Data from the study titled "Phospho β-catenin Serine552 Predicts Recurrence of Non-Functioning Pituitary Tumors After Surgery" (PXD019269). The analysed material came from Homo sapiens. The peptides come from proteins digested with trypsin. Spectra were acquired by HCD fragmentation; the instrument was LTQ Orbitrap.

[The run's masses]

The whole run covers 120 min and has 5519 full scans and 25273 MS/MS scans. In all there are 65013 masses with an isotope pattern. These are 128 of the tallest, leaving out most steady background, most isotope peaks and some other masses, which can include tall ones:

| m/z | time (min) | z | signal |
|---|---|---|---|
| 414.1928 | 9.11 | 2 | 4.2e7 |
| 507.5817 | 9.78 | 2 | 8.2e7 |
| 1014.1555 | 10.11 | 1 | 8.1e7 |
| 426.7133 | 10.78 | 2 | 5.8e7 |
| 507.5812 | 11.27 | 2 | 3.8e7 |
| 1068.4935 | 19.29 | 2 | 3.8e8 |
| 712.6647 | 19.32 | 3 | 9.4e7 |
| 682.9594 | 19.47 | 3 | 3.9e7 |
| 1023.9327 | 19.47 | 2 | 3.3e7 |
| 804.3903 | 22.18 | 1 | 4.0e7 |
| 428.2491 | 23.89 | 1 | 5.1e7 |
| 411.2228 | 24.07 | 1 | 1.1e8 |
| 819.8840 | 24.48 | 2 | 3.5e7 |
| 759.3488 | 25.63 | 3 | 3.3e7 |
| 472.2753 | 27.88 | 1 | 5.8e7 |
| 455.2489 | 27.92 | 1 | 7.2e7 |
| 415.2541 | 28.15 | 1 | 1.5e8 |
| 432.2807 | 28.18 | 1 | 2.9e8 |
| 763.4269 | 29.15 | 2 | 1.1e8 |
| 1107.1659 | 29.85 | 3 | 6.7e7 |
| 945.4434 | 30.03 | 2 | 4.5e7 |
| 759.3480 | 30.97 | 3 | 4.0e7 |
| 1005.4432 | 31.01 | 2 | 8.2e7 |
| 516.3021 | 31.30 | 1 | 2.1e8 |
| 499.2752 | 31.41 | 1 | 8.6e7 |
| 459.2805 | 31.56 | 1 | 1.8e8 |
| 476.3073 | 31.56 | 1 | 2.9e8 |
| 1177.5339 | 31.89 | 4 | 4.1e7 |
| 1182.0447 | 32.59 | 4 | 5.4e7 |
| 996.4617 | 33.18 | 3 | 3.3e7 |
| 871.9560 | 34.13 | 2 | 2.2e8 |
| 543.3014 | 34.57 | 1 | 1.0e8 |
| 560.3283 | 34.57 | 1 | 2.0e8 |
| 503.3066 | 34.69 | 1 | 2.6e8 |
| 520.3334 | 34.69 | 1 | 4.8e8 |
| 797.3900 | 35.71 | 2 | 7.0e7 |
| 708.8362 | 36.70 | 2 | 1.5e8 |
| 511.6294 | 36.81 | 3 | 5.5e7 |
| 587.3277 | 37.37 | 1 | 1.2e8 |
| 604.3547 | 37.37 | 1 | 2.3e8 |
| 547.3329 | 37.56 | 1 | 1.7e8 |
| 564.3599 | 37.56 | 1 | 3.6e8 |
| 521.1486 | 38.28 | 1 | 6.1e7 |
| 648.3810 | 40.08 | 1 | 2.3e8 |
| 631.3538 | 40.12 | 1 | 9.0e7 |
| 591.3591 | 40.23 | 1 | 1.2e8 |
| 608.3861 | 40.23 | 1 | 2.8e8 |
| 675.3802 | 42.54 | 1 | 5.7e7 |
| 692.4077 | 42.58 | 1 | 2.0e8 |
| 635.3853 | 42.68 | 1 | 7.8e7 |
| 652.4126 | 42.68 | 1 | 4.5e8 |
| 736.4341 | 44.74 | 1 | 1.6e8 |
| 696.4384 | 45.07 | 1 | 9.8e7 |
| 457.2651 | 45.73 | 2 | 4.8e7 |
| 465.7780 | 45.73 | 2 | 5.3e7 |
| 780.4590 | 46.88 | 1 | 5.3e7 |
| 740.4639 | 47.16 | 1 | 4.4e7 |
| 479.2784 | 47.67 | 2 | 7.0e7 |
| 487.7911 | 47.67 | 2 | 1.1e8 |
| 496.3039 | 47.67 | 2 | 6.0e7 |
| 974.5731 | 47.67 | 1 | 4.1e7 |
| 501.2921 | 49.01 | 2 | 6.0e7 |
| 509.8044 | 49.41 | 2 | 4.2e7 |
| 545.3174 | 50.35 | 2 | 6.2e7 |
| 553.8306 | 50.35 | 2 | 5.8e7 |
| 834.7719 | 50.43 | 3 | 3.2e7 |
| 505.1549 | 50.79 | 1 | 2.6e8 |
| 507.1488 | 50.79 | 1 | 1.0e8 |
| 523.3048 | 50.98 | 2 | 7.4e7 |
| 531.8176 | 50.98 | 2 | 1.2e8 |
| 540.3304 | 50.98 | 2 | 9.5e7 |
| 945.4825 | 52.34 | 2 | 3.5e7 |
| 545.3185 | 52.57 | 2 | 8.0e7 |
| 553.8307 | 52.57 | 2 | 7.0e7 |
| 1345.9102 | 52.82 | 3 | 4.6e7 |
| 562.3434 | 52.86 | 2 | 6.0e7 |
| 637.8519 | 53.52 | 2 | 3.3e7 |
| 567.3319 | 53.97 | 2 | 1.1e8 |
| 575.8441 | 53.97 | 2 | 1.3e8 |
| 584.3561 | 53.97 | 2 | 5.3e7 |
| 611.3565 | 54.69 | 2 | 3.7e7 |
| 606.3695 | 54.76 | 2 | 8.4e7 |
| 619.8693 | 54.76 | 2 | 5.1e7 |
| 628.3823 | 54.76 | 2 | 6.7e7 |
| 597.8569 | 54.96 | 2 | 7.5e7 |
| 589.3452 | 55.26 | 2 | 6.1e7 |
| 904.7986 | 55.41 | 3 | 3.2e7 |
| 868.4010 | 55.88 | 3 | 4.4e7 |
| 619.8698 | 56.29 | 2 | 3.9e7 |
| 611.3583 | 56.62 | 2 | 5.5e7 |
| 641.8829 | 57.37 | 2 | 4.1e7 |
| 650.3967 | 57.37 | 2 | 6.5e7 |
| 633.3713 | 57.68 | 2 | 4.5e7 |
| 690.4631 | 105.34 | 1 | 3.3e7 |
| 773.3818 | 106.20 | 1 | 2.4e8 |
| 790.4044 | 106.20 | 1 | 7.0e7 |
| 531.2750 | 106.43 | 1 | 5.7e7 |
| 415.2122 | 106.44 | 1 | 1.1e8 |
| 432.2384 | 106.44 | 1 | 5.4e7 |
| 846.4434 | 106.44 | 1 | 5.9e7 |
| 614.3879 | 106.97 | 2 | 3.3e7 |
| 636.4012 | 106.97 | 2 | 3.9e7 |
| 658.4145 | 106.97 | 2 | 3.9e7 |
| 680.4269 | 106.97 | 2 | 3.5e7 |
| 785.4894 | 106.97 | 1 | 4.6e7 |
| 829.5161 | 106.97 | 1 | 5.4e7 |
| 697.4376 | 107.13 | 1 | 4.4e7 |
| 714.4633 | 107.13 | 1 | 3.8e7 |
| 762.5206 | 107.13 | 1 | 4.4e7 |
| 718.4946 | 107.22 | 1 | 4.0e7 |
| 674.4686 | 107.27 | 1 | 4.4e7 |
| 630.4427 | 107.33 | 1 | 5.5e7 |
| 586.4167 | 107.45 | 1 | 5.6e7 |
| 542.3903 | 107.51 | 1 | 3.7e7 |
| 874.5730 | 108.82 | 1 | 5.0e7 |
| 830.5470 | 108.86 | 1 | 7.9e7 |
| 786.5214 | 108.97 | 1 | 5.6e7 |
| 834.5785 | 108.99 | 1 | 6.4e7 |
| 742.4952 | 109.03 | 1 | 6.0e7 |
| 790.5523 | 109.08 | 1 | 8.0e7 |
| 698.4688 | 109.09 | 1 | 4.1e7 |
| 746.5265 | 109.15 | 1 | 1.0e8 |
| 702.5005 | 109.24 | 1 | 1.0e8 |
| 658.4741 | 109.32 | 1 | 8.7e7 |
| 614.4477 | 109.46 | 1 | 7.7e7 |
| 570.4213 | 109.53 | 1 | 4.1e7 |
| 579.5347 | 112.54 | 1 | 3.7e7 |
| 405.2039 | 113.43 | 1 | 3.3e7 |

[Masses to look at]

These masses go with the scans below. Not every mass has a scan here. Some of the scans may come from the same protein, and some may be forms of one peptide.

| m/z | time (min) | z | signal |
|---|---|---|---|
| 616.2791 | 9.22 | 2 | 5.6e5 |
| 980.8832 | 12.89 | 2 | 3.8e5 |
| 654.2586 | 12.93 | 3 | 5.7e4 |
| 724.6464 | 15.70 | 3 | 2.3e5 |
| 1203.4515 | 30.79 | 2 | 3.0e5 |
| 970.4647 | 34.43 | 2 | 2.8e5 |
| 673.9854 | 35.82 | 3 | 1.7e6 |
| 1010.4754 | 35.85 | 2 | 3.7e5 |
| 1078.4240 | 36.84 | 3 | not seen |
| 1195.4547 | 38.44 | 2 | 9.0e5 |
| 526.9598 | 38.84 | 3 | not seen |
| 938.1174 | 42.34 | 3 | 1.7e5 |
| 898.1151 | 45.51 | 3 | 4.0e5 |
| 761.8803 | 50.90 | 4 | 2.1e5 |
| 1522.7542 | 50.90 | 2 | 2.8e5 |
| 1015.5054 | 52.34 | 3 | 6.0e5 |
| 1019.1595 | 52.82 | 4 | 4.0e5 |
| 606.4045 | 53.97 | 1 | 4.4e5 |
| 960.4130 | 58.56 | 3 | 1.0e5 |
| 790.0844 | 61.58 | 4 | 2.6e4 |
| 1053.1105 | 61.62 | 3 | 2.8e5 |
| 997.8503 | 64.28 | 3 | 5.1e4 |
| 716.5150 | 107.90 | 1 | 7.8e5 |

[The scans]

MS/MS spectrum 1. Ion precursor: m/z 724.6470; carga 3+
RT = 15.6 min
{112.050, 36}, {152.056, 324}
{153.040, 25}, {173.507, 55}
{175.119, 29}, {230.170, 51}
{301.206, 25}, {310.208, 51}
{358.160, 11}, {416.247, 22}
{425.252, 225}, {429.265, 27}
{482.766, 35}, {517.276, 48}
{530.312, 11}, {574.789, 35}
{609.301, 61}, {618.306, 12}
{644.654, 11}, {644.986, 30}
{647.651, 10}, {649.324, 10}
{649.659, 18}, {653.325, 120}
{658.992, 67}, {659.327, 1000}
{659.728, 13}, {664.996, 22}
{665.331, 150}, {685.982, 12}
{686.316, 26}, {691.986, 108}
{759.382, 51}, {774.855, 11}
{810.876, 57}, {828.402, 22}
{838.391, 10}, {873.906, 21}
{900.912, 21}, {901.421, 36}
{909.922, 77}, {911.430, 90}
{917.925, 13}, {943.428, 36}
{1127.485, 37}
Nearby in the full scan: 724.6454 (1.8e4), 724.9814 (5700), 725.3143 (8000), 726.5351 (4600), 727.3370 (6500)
Possible identities:
#1 [TMT6plex]-AQTNDS[Phospho]DS[Phospho]DTESK[TMT6plex]R (fairly high, 90%)
#2 [TMT6plex]-AQTNDS[Phospho]DSDT[Phospho]ESK[TMT6plex]R (very low, 5%)
Positional isomers that this scan does not fully resolve.
Source protein: Chromodomain-helicase-DNA-binding protein 2 (CHD2, O14647)
Ions assigned, assuming the first:
m/z 425.25: y5++
m/z 691.99: parent-H3PO4+++
m/z 310.21: y3++
m/z 230.17: cleaved tag
m/z 759.38: b5
m/z 517.28: y7-H3PO4++
m/z 943.43: b7-H3PO4
m/z 574.79: y8-H3PO4++
m/z 482.77: y6++
m/z 175.12: y1
m/z 429.27: b2
m/z 301.21: b1
m/z 828.40: b6-H3PO4
m/z 416.25: y5-H2O++
m/z 530.31: b3

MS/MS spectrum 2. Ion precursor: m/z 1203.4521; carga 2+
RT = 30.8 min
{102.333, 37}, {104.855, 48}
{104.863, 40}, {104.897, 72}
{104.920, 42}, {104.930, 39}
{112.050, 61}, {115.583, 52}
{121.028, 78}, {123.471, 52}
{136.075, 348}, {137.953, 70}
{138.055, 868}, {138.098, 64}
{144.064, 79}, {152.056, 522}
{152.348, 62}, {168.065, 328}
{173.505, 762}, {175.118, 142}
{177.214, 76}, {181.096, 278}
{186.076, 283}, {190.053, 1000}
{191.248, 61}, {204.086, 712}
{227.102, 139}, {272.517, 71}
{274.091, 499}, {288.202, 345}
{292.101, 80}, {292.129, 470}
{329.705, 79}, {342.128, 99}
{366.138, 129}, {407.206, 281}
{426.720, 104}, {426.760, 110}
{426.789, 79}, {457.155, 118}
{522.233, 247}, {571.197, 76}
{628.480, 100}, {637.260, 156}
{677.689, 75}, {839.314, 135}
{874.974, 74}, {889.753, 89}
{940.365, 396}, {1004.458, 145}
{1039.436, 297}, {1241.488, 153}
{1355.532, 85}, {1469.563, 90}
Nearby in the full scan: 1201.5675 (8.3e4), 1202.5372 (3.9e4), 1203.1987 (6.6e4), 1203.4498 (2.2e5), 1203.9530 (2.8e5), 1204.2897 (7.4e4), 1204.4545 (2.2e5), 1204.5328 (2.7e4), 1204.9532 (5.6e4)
Possible identities:
#1 [Acetyl]-M[Oxidation]YQPEDDNNSDVTSDDDMTR (high, 99%)
Source protein: Zinc finger imprinted 2 (ZIM2, Q9NZV7) (or a close relative)
Ions assigned:
m/z 190.05: b1
m/z 940.37: y8
m/z 136.08: imm Y
m/z 1039.44: y9
m/z 407.21: y3
m/z 522.23: y4
m/z 637.26: y5
m/z 1241.49: y11
m/z 175.12: y1
m/z 839.31: y7
m/z 457.16: PEDD internal
m/z 342.13: PED internal
m/z 1469.56: y13
m/z 1355.53: y12
m/z 571.20: PEDDN internal

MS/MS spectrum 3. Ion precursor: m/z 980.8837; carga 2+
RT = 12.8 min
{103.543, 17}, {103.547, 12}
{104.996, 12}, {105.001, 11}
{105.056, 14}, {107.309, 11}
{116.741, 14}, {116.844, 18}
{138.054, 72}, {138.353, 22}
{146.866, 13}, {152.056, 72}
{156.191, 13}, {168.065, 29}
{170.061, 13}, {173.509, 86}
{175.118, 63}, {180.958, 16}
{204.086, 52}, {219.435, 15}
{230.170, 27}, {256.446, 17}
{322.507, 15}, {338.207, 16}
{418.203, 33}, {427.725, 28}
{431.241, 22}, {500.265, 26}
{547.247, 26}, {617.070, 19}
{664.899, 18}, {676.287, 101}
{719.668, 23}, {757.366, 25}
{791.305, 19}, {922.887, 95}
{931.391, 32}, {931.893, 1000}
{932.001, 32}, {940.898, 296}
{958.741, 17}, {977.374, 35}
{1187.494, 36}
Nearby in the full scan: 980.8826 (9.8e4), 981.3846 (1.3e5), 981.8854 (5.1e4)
Possible identities:
#1 [TMT6plex]-GSGS[Phospho]EQEGEDEEGGER (high, 98%)
Source protein: RNA polymerase-associated protein CTR9 homolog (CTR9, Q6PD62)
Ions assigned:
m/z 931.89: parent-H3PO4++
m/z 676.29: y6
m/z 175.12: y1
m/z 1187.49: b10-H3PO4
m/z 977.37: y9
m/z 418.20: y4
m/z 230.17: cleaved tag
m/z 500.27: b4-H3PO4
m/z 547.25: y5
m/z 757.37: b6-H3PO4
m/z 431.24: b3
m/z 791.31: y7

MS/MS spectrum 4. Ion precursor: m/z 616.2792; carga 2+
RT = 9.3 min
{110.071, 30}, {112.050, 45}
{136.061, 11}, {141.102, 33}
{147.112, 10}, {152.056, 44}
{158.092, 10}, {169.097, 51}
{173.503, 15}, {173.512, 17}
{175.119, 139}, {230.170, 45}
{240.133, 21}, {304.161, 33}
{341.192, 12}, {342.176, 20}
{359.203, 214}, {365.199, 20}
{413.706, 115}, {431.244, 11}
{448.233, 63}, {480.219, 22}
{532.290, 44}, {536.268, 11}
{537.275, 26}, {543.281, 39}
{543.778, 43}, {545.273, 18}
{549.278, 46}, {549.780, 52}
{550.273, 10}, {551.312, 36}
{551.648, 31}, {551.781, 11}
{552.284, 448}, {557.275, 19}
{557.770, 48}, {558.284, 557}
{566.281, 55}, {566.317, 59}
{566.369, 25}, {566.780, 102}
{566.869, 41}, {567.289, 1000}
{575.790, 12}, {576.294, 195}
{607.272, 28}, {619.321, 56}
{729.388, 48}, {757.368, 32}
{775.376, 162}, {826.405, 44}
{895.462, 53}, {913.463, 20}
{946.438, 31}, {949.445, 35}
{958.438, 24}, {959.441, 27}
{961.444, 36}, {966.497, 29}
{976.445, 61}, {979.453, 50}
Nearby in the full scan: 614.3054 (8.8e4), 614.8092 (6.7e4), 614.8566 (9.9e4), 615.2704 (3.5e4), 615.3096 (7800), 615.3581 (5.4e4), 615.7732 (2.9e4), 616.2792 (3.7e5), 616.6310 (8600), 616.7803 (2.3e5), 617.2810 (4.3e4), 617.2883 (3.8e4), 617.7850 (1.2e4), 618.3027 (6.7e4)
Possible identities:
#1 [TMT6plex]-GGSTSSS[Phospho]PSR (fairly high, 90%)
#2 [TMT6plex]-GGSTSS[Phospho]SPSR (very low, 5%)
Positional isomers that this scan does not fully resolve.
Source protein: Delta(14)-sterol reductase LBR (LBR, Q14739)
Ions assigned, assuming the first:
m/z 567.29: parent-H3PO4++
m/z 359.20: y3
m/z 775.38: b7-H3PO4
m/z 175.12: y1
m/z 619.32: b5
m/z 230.17: cleaved tag
m/z 532.29: b4
m/z 607.27: parent-H2O++
m/z 342.18: y3-NH3
m/z 341.19: y3-H2O
m/z 431.24: b3
m/z 158.09: y1-NH3

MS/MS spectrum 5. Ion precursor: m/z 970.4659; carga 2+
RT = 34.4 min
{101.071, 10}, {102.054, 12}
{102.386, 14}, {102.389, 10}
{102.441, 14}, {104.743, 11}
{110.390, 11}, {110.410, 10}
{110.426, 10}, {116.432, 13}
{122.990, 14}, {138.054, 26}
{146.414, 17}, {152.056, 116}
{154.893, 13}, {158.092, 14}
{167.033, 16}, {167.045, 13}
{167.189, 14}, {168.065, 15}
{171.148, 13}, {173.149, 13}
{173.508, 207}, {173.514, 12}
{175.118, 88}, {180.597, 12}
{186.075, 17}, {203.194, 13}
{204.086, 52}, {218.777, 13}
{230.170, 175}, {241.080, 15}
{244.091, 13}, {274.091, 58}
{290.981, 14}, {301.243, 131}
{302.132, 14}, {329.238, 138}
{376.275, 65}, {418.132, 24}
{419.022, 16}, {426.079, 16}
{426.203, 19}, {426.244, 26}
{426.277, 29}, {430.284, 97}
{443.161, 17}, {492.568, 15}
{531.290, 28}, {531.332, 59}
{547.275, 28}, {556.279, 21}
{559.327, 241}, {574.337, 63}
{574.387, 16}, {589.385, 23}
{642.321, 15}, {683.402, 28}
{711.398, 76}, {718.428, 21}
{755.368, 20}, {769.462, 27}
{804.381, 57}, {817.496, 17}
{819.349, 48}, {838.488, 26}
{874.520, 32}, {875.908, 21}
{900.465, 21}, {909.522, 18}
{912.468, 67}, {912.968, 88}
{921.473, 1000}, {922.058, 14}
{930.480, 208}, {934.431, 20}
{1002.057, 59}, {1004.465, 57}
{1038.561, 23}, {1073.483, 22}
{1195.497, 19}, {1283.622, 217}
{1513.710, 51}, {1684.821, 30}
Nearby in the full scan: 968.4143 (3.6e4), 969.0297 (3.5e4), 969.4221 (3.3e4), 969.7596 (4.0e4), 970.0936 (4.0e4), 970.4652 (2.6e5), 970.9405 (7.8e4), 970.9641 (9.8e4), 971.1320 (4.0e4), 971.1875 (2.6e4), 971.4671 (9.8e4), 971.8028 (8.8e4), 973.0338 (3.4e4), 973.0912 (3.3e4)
Possible identities:
#1 [TMT6plex]-VTEPIS[Phospho]AESGEQVER (high, 99%)
Source protein: Apolipoprotein L1 (APOL1, O14791)
Ions assigned:
m/z 921.47: parent-H3PO4++
m/z 559.33: b3
m/z 1283.62: y12-H3PO4
m/z 230.17: cleaved tag
m/z 329.24: b1
m/z 301.24: a1
m/z 430.28: b2
m/z 175.12: y1
m/z 531.33: a3
m/z 1004.47: y9
m/z 804.38: y7
m/z 1513.71: y14-H3PO4
m/z 531.29: y4
m/z 769.46: b5
m/z 838.49: b6-H3PO4
m/z 1038.56: b8-H3PO4
m/z 1073.48: y10-H3PO4
m/z 909.52: b7-H3PO4
m/z 642.32: y5-H2O
m/z 158.09: y1-NH3
m/z 102.05: imm E
m/z 101.07: imm Q

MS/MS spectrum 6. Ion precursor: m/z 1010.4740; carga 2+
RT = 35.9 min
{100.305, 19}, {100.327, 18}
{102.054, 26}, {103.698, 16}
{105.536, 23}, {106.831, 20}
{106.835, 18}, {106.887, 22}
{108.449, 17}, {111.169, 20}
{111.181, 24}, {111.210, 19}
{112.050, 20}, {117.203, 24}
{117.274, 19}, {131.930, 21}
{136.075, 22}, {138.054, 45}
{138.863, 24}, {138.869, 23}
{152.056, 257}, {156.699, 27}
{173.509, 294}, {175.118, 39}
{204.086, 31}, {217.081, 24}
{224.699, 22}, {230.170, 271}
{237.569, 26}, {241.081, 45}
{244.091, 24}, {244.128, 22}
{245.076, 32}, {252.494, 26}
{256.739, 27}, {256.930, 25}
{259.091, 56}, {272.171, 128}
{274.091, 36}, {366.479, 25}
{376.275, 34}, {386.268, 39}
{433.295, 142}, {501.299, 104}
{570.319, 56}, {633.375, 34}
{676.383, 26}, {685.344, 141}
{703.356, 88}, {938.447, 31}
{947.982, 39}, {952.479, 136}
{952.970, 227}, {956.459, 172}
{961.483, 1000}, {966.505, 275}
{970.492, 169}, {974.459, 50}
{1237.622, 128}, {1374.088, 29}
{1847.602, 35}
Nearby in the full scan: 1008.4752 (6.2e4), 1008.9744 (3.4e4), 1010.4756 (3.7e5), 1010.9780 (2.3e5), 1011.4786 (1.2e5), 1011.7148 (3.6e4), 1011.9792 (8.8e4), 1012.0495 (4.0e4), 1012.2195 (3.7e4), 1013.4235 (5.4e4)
Possible identities:
#1 [TMT6plex]-RDS[Phospho]DGVDGFEAEGK[TMT6plex] (high, 99%)
Source protein: Zinc finger RNA-binding protein (ZFR, Q96KR1)
Ions assigned:
m/z 961.48: parent-H3PO4++
m/z 966.51: y7
m/z 230.17: cleaved tag
m/z 956.46: b7-H3PO4
m/z 433.30: y2
m/z 685.34: b4-H3PO4
m/z 1237.62: y10
m/z 501.30: b2
m/z 570.32: b3-H3PO4
m/z 386.27: b1
m/z 376.28: y1
m/z 633.38: y4
m/z 102.05: imm E

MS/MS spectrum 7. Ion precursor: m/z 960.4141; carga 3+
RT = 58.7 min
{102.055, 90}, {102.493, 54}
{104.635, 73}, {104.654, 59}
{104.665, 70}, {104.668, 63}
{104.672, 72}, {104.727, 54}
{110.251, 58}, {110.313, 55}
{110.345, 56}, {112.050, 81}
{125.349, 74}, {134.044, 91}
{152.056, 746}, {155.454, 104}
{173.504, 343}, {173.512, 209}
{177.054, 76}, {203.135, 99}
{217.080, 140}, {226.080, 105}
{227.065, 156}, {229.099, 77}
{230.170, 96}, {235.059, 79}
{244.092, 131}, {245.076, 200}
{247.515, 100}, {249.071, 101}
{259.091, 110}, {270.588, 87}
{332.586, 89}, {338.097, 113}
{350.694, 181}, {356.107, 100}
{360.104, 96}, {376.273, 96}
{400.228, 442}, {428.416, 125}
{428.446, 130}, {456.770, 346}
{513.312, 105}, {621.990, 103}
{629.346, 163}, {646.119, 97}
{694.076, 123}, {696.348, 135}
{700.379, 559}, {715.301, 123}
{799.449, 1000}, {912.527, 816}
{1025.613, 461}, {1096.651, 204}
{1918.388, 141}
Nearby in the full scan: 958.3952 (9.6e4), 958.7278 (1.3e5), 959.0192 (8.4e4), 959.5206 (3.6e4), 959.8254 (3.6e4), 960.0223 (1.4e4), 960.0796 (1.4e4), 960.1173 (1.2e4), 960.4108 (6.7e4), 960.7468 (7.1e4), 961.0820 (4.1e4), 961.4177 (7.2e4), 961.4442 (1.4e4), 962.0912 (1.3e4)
Possible identities:
#1 [TMT6plex]-AAQEAVLLAAENEESEEDEDEEDD (fairly high, 90%)
Source protein: Radial spoke head protein 4 homolog A (RSPH4A, Q5TD94)
Ions assigned:
m/z 799.45: b6
m/z 912.53: b7
m/z 700.38: b5
m/z 1025.61: b8
m/z 1096.65: b9
m/z 629.35: b4
m/z 249.07: y2
m/z 360.10: y3-H2O
m/z 230.17: cleaved tag
m/z 134.04: y1
m/z 102.06: imm E

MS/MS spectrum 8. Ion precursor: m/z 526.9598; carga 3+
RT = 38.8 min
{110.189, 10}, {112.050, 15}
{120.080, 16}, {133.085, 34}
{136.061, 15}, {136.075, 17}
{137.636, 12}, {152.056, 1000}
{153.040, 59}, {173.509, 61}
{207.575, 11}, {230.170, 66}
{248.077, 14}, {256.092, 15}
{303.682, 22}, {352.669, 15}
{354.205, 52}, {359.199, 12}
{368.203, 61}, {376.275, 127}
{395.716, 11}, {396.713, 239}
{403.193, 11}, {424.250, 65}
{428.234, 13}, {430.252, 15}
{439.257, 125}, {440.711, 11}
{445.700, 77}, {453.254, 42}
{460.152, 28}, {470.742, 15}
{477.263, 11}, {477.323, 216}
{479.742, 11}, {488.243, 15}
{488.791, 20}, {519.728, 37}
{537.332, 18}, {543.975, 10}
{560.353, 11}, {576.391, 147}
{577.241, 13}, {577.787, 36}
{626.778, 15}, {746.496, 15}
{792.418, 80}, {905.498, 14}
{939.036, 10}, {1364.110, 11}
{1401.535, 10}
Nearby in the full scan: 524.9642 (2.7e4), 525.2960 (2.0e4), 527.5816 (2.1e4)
Possible identities:
#1 [TMT6plex]-GHLS[Phospho]EGLVTK[TMT6plex] (high, 99%)
Source protein: Mitogen-activated protein kinase 6 (MAPK6, Q16659)
Ions assigned:
m/z 396.71: b6-H3PO4++
m/z 477.32: y2
m/z 576.39: y3
m/z 376.28: y1
m/z 792.42: b6-H3PO4
m/z 445.70: b6++
m/z 230.17: cleaved tag
m/z 424.25: b2
m/z 368.20: b5-H3PO4++
m/z 453.25: b7-H3PO4++
m/z 303.68: b4-H3PO4++
m/z 537.33: b3
m/z 746.50: y5
m/z 352.67: b4++
m/z 905.50: b7-H3PO4

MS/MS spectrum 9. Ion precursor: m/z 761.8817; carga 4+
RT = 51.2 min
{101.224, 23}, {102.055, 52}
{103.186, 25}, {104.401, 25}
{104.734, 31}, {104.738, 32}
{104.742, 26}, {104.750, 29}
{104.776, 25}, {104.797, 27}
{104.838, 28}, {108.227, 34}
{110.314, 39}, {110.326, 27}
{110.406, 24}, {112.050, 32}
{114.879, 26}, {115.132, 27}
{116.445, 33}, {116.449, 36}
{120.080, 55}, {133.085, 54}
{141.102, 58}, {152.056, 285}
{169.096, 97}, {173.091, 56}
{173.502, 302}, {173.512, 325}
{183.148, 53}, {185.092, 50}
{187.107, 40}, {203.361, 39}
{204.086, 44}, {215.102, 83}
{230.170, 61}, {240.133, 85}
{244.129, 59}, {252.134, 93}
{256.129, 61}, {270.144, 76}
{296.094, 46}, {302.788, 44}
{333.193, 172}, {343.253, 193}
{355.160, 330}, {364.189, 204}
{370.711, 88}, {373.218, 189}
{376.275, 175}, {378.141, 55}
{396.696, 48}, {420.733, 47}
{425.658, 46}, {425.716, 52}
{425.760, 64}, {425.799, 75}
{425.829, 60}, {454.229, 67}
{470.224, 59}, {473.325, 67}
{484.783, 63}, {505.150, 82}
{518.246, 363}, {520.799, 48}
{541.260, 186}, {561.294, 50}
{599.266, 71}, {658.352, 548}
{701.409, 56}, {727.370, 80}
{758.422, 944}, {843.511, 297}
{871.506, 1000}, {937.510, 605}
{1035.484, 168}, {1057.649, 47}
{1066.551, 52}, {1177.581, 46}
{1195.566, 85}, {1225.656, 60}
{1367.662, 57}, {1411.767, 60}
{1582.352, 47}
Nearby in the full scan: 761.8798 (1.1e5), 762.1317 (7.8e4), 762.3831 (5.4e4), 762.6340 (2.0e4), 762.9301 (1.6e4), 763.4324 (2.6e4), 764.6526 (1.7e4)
Possible identities:
#1 [TMT6plex]-LPSSSGLPAADVSPATAEEPLS[Phospho]PSTPTR (high, 99%)
Source protein: Zinc finger ZZ-type and EF-hand domain-containing protein 1 (ZZEF1, O43149)
Ions assigned:
m/z 871.51: b7
m/z 758.42: b6
m/z 937.51: y9-H3PO4
m/z 658.35: y6
m/z 518.25: y9++
m/z 355.16: PAAD internal
m/z 843.51: a7
m/z 364.19: y7-H3PO4++
m/z 343.25: b1
m/z 373.22: y3
m/z 541.26: PAADVS internal
m/z 1035.48: y9
m/z 169.10: PA internal
m/z 252.13: PAT-H2O internal
m/z 240.13: PAA internal
m/z 215.10: DV internal
m/z 727.37: y7-H3PO4
m/z 270.14: PAT internal
m/z 599.27: PATAEE internal
m/z 454.23: PAADV internal
m/z 230.17: cleaved tag
m/z 256.13: SPA internal
m/z 1411.77: b13
m/z 1225.66: b11
m/z 244.13: ATA internal
m/z 470.22: PATAE internal
m/z 141.10: PA-CO internal
m/z 173.09: AT internal
m/z 378.14: PLS[Phospho] internal
m/z 102.06: imm E
m/z 1066.55: y10-H3PO4
m/z 561.29: y5
m/z 185.09: PS internal
m/z 420.73: y8-H3PO4++
m/z 187.11: VS internal

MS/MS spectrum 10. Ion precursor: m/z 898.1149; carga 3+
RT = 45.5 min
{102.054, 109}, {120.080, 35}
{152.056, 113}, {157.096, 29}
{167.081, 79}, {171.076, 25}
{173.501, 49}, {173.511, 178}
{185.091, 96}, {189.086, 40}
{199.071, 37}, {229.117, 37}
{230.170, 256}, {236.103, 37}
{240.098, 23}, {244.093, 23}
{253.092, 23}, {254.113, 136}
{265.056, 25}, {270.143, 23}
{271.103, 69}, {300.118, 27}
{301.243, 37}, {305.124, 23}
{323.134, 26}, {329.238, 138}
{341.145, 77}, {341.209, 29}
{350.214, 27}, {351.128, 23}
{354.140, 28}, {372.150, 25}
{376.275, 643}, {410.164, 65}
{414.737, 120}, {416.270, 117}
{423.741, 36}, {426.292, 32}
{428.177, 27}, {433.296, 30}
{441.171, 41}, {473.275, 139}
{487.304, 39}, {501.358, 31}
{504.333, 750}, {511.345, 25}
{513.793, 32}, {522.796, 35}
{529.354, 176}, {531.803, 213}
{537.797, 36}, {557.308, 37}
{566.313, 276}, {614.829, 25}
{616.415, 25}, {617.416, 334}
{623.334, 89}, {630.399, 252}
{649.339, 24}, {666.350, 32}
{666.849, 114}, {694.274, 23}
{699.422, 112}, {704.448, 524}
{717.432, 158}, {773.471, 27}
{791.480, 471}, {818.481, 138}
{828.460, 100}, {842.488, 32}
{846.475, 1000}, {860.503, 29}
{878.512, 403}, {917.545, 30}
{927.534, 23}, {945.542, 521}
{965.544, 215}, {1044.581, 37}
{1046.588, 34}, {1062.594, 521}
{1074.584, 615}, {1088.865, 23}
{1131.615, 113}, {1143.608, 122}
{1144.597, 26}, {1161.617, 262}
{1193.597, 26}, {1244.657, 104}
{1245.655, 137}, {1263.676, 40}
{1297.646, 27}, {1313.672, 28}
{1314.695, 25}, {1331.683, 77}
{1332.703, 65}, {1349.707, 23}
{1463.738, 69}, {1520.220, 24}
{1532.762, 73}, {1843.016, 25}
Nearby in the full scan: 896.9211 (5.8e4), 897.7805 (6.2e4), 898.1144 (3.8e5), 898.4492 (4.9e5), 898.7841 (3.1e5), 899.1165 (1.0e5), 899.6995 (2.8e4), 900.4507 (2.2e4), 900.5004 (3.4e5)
Possible identities:
#1 [TMT6plex]-VSITSEVESTSNS[Phospho]PSSSSLQK[TMT6plex] (high, 99%)
Source protein: Copper-transporting ATPase 1 (ATP7A, Q04656)
Ions assigned:
m/z 846.48: b6
m/z 504.33: y2
m/z 376.28: y1
m/z 1074.58: b8
m/z 704.45: y4
m/z 945.54: b7
m/z 1062.59: y8
m/z 791.48: y5
m/z 878.51: y6
m/z 617.42: y3
m/z 566.31: y9-H3PO4++
m/z 1161.62: b9
m/z 230.17: cleaved tag
m/z 630.40: b4
m/z 965.54: y7
m/z 531.80: y8++
m/z 529.35: b3
m/z 717.43: b5
m/z 329.24: b1
m/z 818.48: a6
m/z 1245.66: y10-H3PO4
m/z 1143.61: b9-H2O
m/z 416.27: b2
m/z 666.85: y11-H3PO4++
m/z 1131.62: y9-H3PO4
m/z 699.42: b5-H2O
m/z 102.05: imm E
m/z 1244.66: b10-H2O
m/z 828.46: b6-H2O
m/z 185.09: PS internal
m/z 623.33: y10-H3PO4++
m/z 167.08: PS-H2O internal
m/z 1331.68: b11-H2O
m/z 1532.76: b13-H3PO4
m/z 1463.74: b12
m/z 1332.70: y11-H3PO4
m/z 189.09: TS internal
m/z 487.30: y2-NH3
m/z 1044.58: y8-H2O
m/z 229.12: EV internal
m/z 301.24: a1
m/z 522.80: y8-H2O++
m/z 1046.59: a8
m/z 501.36: a3
m/z 917.55: a7
m/z 860.50: y6-H2O
m/z 157.10: PS-CO internal
m/z 773.47: y5-H2O
m/z 511.35: b3-H2O
m/z 171.08: TS-H2O internal
m/z 265.06: S[Phospho]P internal
m/z 927.53: b7-H2O
m/z 1349.71: b11

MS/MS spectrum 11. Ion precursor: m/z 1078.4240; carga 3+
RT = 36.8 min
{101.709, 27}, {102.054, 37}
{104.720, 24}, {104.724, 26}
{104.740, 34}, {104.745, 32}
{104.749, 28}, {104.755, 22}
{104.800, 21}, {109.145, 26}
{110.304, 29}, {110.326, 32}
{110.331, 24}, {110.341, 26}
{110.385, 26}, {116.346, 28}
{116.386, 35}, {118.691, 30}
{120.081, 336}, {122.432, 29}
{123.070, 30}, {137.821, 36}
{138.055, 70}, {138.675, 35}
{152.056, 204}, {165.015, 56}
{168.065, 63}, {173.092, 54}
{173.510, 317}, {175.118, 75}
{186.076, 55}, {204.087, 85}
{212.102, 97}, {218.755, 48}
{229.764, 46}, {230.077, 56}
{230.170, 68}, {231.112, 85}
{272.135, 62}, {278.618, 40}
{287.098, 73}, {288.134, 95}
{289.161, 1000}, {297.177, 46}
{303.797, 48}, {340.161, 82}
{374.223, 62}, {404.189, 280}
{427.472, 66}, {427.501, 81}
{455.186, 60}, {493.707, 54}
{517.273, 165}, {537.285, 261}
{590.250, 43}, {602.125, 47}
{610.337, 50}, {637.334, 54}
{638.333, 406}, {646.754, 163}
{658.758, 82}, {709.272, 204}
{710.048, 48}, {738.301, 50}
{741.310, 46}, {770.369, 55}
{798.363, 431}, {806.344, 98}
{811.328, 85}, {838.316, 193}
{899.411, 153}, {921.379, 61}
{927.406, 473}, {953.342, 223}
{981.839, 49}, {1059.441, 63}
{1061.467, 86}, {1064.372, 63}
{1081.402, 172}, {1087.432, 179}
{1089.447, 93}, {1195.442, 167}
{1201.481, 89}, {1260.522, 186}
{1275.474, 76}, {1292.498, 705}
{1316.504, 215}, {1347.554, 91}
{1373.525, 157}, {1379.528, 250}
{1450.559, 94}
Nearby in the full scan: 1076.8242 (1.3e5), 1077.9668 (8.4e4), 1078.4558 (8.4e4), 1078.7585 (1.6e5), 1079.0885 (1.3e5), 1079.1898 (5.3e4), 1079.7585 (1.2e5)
Possible identities: not identified

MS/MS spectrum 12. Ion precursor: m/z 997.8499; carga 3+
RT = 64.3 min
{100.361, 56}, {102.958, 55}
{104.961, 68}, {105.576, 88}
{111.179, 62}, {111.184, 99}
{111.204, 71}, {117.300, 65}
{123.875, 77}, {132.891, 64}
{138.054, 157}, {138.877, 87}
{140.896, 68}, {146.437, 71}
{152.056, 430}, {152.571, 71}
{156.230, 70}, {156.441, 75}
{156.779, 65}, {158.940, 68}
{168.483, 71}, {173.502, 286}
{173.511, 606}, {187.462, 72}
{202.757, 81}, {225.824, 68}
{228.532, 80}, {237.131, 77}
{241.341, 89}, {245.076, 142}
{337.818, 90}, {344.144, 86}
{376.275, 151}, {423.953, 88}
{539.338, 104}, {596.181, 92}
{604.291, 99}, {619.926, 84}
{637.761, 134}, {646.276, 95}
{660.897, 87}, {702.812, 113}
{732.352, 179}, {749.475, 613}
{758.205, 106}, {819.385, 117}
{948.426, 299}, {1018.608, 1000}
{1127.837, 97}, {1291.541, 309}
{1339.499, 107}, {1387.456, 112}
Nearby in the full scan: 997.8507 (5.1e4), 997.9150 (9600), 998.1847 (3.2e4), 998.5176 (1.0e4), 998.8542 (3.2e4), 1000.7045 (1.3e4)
Possible identities:
#1 [TMT6plex]-MENQSENNDIDEVIIPTAPLYK[TMT6plex] (fairly high, 90%)
Source protein: Tumor susceptibility gene 101 protein (TSG101, Q99816)
Ions assigned:
m/z 1018.61: y7
m/z 749.48: y4
m/z 1291.54: b9
m/z 948.43: b6
m/z 732.35: b4
m/z 376.28: y1
m/z 819.39: b5
m/z 539.34: y2
m/z 604.29: b3
m/z 344.14: DID internal

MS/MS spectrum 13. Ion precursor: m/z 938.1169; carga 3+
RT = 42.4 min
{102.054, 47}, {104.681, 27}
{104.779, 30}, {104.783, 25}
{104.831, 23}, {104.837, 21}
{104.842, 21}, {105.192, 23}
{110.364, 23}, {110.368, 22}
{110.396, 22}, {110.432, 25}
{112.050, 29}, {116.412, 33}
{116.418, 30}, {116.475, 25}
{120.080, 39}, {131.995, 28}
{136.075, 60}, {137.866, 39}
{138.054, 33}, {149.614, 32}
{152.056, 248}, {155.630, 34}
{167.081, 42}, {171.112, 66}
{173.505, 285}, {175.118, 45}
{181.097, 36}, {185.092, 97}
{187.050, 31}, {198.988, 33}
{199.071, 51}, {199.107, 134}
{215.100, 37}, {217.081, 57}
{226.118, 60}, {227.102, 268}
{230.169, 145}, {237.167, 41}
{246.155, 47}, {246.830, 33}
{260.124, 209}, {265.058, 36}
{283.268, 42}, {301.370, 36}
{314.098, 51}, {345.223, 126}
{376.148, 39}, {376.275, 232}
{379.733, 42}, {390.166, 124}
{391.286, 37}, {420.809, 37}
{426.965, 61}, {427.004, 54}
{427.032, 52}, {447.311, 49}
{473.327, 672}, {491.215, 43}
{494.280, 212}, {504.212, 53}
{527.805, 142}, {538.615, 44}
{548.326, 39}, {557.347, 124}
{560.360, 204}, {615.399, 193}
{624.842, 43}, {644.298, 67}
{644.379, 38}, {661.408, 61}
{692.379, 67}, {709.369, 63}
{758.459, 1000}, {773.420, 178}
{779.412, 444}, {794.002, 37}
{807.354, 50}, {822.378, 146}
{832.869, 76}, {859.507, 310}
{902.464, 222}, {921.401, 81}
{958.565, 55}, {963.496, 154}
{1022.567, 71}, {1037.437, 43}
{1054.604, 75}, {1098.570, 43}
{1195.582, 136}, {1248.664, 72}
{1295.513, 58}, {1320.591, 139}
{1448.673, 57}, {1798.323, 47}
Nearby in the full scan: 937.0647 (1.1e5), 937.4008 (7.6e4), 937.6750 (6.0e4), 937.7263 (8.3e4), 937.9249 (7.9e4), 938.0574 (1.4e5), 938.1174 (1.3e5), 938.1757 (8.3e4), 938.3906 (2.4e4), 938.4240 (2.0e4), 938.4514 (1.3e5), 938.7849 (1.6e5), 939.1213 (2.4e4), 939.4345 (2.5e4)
Possible identities:
#1 [TMT6plex]-YTPTSPSYS[Phospho]PSSPEYTPTSPK[TMT6plex] (medium, 80%)
#2 [TMT6plex]-YTPTSPSYSPSS[Phospho]PEYTPTSPK[TMT6plex] (very low, 15%)
Positional isomers that this scan does not fully resolve.
Source protein: DNA-directed RNA polymerase II subunit RPB1 (POLR2A, P24928)
Ions assigned, assuming the first:
m/z 758.46: y5
m/z 473.33: y2
m/z 779.41: b5
m/z 859.51: y6
m/z 227.10: PE internal
m/z 376.28: y1
m/z 494.28: b2
m/z 560.36: y3
m/z 963.50: b7
m/z 230.17: cleaved tag
m/z 1195.58: b9-H3PO4
m/z 199.11: TP internal
m/z 390.17: PEY internal
m/z 185.09: SP internal
m/z 1248.66: y9
m/z 1022.57: y7
m/z 692.38: b4
m/z 171.11: TP-CO internal
m/z 661.41: y4
m/z 136.08: imm Y
m/z 102.05: imm E
m/z 624.84: y9++
m/z 491.22: PEYT internal
m/z 379.73: y5++
m/z 167.08: SP-H2O internal
m/z 237.17: y2++
m/z 644.38: y4-NH3
m/z 265.06: S[Phospho]P internal
m/z 181.10: TP-H2O internal

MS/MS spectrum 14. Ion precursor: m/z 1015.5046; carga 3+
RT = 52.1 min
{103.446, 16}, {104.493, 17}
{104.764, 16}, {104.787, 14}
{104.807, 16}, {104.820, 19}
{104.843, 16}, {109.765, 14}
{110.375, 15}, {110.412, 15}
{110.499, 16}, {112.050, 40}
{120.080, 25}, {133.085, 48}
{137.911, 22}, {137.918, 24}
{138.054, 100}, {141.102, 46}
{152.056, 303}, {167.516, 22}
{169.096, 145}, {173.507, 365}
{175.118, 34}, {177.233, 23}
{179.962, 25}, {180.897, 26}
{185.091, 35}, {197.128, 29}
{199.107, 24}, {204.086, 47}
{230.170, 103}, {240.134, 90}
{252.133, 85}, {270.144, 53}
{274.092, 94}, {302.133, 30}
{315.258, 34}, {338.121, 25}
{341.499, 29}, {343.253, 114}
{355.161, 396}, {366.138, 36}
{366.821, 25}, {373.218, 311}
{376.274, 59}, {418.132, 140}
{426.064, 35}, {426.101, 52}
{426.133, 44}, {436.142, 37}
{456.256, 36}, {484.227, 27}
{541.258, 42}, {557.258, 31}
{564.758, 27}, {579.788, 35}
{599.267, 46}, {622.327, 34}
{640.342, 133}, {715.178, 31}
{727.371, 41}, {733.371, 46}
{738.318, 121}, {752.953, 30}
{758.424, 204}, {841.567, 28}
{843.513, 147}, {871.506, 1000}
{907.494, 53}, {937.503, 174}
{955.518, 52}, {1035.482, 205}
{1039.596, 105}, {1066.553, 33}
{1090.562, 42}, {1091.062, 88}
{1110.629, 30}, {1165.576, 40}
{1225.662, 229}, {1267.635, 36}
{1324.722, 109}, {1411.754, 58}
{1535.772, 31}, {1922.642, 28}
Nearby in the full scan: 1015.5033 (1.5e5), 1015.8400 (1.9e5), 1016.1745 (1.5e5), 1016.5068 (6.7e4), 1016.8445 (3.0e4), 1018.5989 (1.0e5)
Same neutral mass as scan 9, at another charge. A modification may sit on another residue here, which would move the fragments between the two sites. The peaks in common include scan 9's b1, b6, b7, b11, b13, y3 and y9.
Possible identities:
#1 [TMT6plex]-LPSSSGLPAADVSPATAEEPLSPST[Phospho]PTR (fairly high, 90%)
#2 [TMT6plex]-LPSSSGLPAADVSPATAEEPLSPS[Phospho]TPTR (very low, 5%)
Positional isomers that this scan does not fully resolve.
Source protein: Zinc finger ZZ-type and EF-hand domain-containing protein 1 (ZZEF1, O43149)
Ions assigned, assuming the first:
m/z 871.51: b7
m/z 355.16: PAAD internal
m/z 373.22: y3
m/z 1225.66: b11
m/z 1035.48: y9
m/z 758.42: b6
m/z 937.50: y9-H3PO4
m/z 843.51: a7
m/z 169.10: PA internal
m/z 640.34: y6-H3PO4
m/z 738.32: y6
m/z 343.25: b1
m/z 1324.72: b12
m/z 1039.60: b9
m/z 230.17: cleaved tag
m/z 240.13: PAA internal
m/z 252.13: PAT-H2O internal
m/z 1411.75: b13
m/z 270.14: PAT internal
m/z 141.10: PA-CO internal
m/z 599.27: PATAEE internal
m/z 541.26: PAADVS internal
m/z 727.37: y7-H3PO4
m/z 456.26: y4-H3PO4
m/z 185.09: PS internal
m/z 175.12: y1
m/z 315.26: a1
m/z 1066.55: y10-H3PO4
m/z 1535.77: y15-H3PO4
m/z 1110.63: b10
m/z 302.13: DVS internal
m/z 199.11: PT internal

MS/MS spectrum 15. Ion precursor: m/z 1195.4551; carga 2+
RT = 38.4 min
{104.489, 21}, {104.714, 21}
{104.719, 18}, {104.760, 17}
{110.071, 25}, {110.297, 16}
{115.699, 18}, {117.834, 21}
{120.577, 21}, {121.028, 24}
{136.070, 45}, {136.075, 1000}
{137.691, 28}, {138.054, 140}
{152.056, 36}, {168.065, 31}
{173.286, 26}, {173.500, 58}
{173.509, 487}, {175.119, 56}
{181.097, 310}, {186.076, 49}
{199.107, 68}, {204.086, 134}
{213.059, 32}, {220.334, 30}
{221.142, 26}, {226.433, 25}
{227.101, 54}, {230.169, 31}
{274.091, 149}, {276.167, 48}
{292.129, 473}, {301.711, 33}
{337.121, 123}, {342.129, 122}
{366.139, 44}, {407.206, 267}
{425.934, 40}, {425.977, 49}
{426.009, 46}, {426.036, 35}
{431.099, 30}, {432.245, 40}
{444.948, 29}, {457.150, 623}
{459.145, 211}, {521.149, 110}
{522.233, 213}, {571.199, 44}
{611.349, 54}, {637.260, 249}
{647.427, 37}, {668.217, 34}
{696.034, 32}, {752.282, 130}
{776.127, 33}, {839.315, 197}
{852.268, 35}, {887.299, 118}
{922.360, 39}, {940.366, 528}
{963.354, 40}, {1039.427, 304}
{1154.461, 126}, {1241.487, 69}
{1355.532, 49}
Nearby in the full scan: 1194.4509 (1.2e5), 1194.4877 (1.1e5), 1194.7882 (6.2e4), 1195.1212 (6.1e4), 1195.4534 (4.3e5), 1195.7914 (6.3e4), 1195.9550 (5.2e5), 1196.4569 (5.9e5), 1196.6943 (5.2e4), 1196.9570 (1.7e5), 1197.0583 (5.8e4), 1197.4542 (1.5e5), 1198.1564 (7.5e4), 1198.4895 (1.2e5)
Compared with scan 2, this peptide measures about 15.99 Da lighter. Shared peaks include scan 2's y3, y4, y5, y7, y8, y9, y11 and y12.
Possible identities:
#1 [Acetyl]-MYQPEDDNNSDVTSDDDMTR (high, 99%)
Source protein: Zinc finger imprinted 2 (ZIM2, Q9NZV7) (or a close relative)
Ions assigned:
m/z 136.08: imm Y
m/z 940.37: y8
m/z 292.13: YQ internal
m/z 1039.43: y9
m/z 407.21: y3
m/z 637.26: y5
m/z 522.23: y4
m/z 459.15: DDNN internal
m/z 839.32: y7
m/z 752.28: y6
m/z 1154.46: y10
m/z 337.12: b2
m/z 342.13: PED internal
m/z 1241.49: y11
m/z 199.11: PE-CO internal
m/z 175.12: y1
m/z 227.10: PE internal
m/z 1355.53: y12
m/z 276.17: y2
m/z 571.20: PEDDN internal
m/z 963.35: y17++
m/z 922.36: y8-H2O

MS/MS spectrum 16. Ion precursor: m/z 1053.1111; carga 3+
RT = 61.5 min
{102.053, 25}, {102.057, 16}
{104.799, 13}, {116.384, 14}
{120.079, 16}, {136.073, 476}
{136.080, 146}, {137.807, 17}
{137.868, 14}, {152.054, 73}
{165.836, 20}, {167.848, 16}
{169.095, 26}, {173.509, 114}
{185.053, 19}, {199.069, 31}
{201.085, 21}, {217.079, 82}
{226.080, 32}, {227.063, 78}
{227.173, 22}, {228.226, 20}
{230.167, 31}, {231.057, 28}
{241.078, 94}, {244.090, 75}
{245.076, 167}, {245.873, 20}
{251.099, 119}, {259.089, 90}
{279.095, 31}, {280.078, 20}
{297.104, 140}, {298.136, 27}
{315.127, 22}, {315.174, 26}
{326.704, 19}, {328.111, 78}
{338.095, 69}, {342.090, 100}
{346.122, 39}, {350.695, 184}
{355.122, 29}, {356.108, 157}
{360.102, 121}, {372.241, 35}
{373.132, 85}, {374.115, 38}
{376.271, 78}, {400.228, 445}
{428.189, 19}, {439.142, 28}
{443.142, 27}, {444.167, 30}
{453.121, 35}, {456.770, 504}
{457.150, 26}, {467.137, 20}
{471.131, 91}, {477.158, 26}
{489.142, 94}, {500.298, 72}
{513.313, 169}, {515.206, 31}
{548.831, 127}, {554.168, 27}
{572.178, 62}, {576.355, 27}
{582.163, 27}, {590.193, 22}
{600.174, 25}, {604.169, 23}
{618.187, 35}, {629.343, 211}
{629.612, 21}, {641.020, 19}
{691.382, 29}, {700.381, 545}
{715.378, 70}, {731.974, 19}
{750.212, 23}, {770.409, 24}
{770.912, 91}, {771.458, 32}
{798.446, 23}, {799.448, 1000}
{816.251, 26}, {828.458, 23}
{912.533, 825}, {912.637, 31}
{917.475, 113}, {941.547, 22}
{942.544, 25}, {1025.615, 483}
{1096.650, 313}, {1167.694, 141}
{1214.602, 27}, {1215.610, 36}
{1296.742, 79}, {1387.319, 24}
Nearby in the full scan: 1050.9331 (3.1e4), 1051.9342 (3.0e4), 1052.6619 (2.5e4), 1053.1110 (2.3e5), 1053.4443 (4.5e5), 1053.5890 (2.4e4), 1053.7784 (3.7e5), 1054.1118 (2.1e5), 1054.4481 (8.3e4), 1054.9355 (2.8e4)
Against scan 7, this peptide measures about 278.09 Da heavier. Shared peaks include scan 7's b4, b5, b6, b7, b8 and b9.
Possible identities:
#1 [TMT6plex]-AAQEAVLLAAENEESEEDEDEEDDYD (fairly high, 90%)
Source protein: Radial spoke head protein 4 homolog A (RSPH4A, Q5TD94)
Ions assigned:
m/z 799.45: b6
m/z 912.53: b7
m/z 700.38: b5
m/z 1025.62: b8
m/z 136.07: imm Y
m/z 1096.65: b9
m/z 629.34: b4
m/z 245.08: ED internal
m/z 356.11: EED-H2O internal
m/z 1167.69: b10
m/z 297.10: y2
m/z 360.10: DED internal
m/z 342.09: DED-H2O internal
m/z 489.14: EDED internal
m/z 259.09: EE internal
m/z 373.13: ENE internal
m/z 1296.74: b11
m/z 328.11: EES-H2O internal
m/z 227.06: ED-H2O internal
m/z 244.09: EN internal
m/z 500.30: b3
m/z 346.12: EES internal
m/z 374.12: EED internal
m/z 372.24: b2
m/z 226.08: EN-H2O internal
m/z 771.46: a6
m/z 279.10: y2-H2O
m/z 230.17: cleaved tag
m/z 444.17: AENE internal
m/z 355.12: ENE-H2O internal
m/z 102.05: imm E
m/z 227.17: LL internal
m/z 315.13: AEN internal
m/z 201.09: EA internal

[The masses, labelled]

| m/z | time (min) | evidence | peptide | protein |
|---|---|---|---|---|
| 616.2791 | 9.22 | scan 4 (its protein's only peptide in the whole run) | [TMT6plex]-GGSTSSS[Phospho]PSR (site uncertain) | LBR (rests on one peptide) |
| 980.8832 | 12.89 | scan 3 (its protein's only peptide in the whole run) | [TMT6plex]-GSGS[Phospho]EQEGEDEEGGER | CTR9 (rests on one peptide) |
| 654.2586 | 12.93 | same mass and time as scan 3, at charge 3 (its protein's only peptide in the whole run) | [TMT6plex]-GSGS[Phospho]EQEGEDEEGGER | CTR9 (rests on one peptide) |
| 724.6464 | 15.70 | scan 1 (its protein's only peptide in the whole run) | [TMT6plex]-AQTNDS[Phospho]DS[Phospho]DTESK[TMT6plex]R (site uncertain) | CHD2 (rests on one peptide) |
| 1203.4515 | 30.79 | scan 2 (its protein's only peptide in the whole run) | [Acetyl]-M[Oxidation]YQPEDDNNSDVTSDDDMTR | ZIM2 (or a close relative) (rests on one peptide) |
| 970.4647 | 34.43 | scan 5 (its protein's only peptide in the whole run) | [TMT6plex]-VTEPIS[Phospho]AESGEQVER | APOL1 (rests on one peptide) |
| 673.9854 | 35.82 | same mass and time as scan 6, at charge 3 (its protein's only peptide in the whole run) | [TMT6plex]-RDS[Phospho]DGVDGFEAEGK[TMT6plex] | ZFR (rests on one peptide) |
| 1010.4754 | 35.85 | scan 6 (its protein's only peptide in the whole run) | [TMT6plex]-RDS[Phospho]DGVDGFEAEGK[TMT6plex] | ZFR (rests on one peptide) |
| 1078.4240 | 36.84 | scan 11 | not assigned | - |
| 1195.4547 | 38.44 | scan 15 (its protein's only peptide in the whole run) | [Acetyl]-MYQPEDDNNSDVTSDDDMTR | ZIM2 (or a close relative) (rests on one peptide) |
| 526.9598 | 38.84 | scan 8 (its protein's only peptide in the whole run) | [TMT6plex]-GHLS[Phospho]EGLVTK[TMT6plex] | MAPK6 (rests on one peptide) |
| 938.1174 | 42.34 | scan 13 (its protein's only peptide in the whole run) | [TMT6plex]-YTPTSPSYS[Phospho]PSSPEYTPTSPK[TMT6plex] (site uncertain) | POLR2A (rests on one peptide) |
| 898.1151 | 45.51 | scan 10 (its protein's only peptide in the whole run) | [TMT6plex]-VSITSEVESTSNS[Phospho]PSSSSLQK[TMT6plex] | ATP7A (rests on one peptide) |
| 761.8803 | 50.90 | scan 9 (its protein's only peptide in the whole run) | [TMT6plex]-LPSSSGLPAADVSPATAEEPLS[Phospho]PSTPTR | ZZEF1 (rests on one peptide) |
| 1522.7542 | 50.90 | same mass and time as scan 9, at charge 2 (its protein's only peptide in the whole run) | [TMT6plex]-LPSSSGLPAADVSPATAEEPLS[Phospho]PSTPTR | ZZEF1 (rests on one peptide) |
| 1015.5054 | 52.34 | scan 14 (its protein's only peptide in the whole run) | [TMT6plex]-LPSSSGLPAADVSPATAEEPLSPST[Phospho]PTR (site uncertain) | ZZEF1 (rests on one peptide) |
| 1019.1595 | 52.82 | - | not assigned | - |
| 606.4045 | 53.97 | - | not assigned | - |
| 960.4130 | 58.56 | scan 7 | [TMT6plex]-AAQEAVLLAAENEESEEDEDEEDD | RSPH4A |
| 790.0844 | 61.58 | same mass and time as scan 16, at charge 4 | [TMT6plex]-AAQEAVLLAAENEESEEDEDEEDDYD | RSPH4A |
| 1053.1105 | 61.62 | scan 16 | [TMT6plex]-AAQEAVLLAAENEESEEDEDEEDDYD | RSPH4A |
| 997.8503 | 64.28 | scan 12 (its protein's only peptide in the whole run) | [TMT6plex]-MENQSENNDIDEVIIPTAPLYK[TMT6plex] | TSG101 (rests on one peptide) |
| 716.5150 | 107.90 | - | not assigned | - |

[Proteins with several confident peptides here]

- Scans 7 and 16: 2 peptides of Radial spoke head protein 4 homolog A (RSPH4A, Q5TD94). These scans cover residues 691-716 of its 716 residues.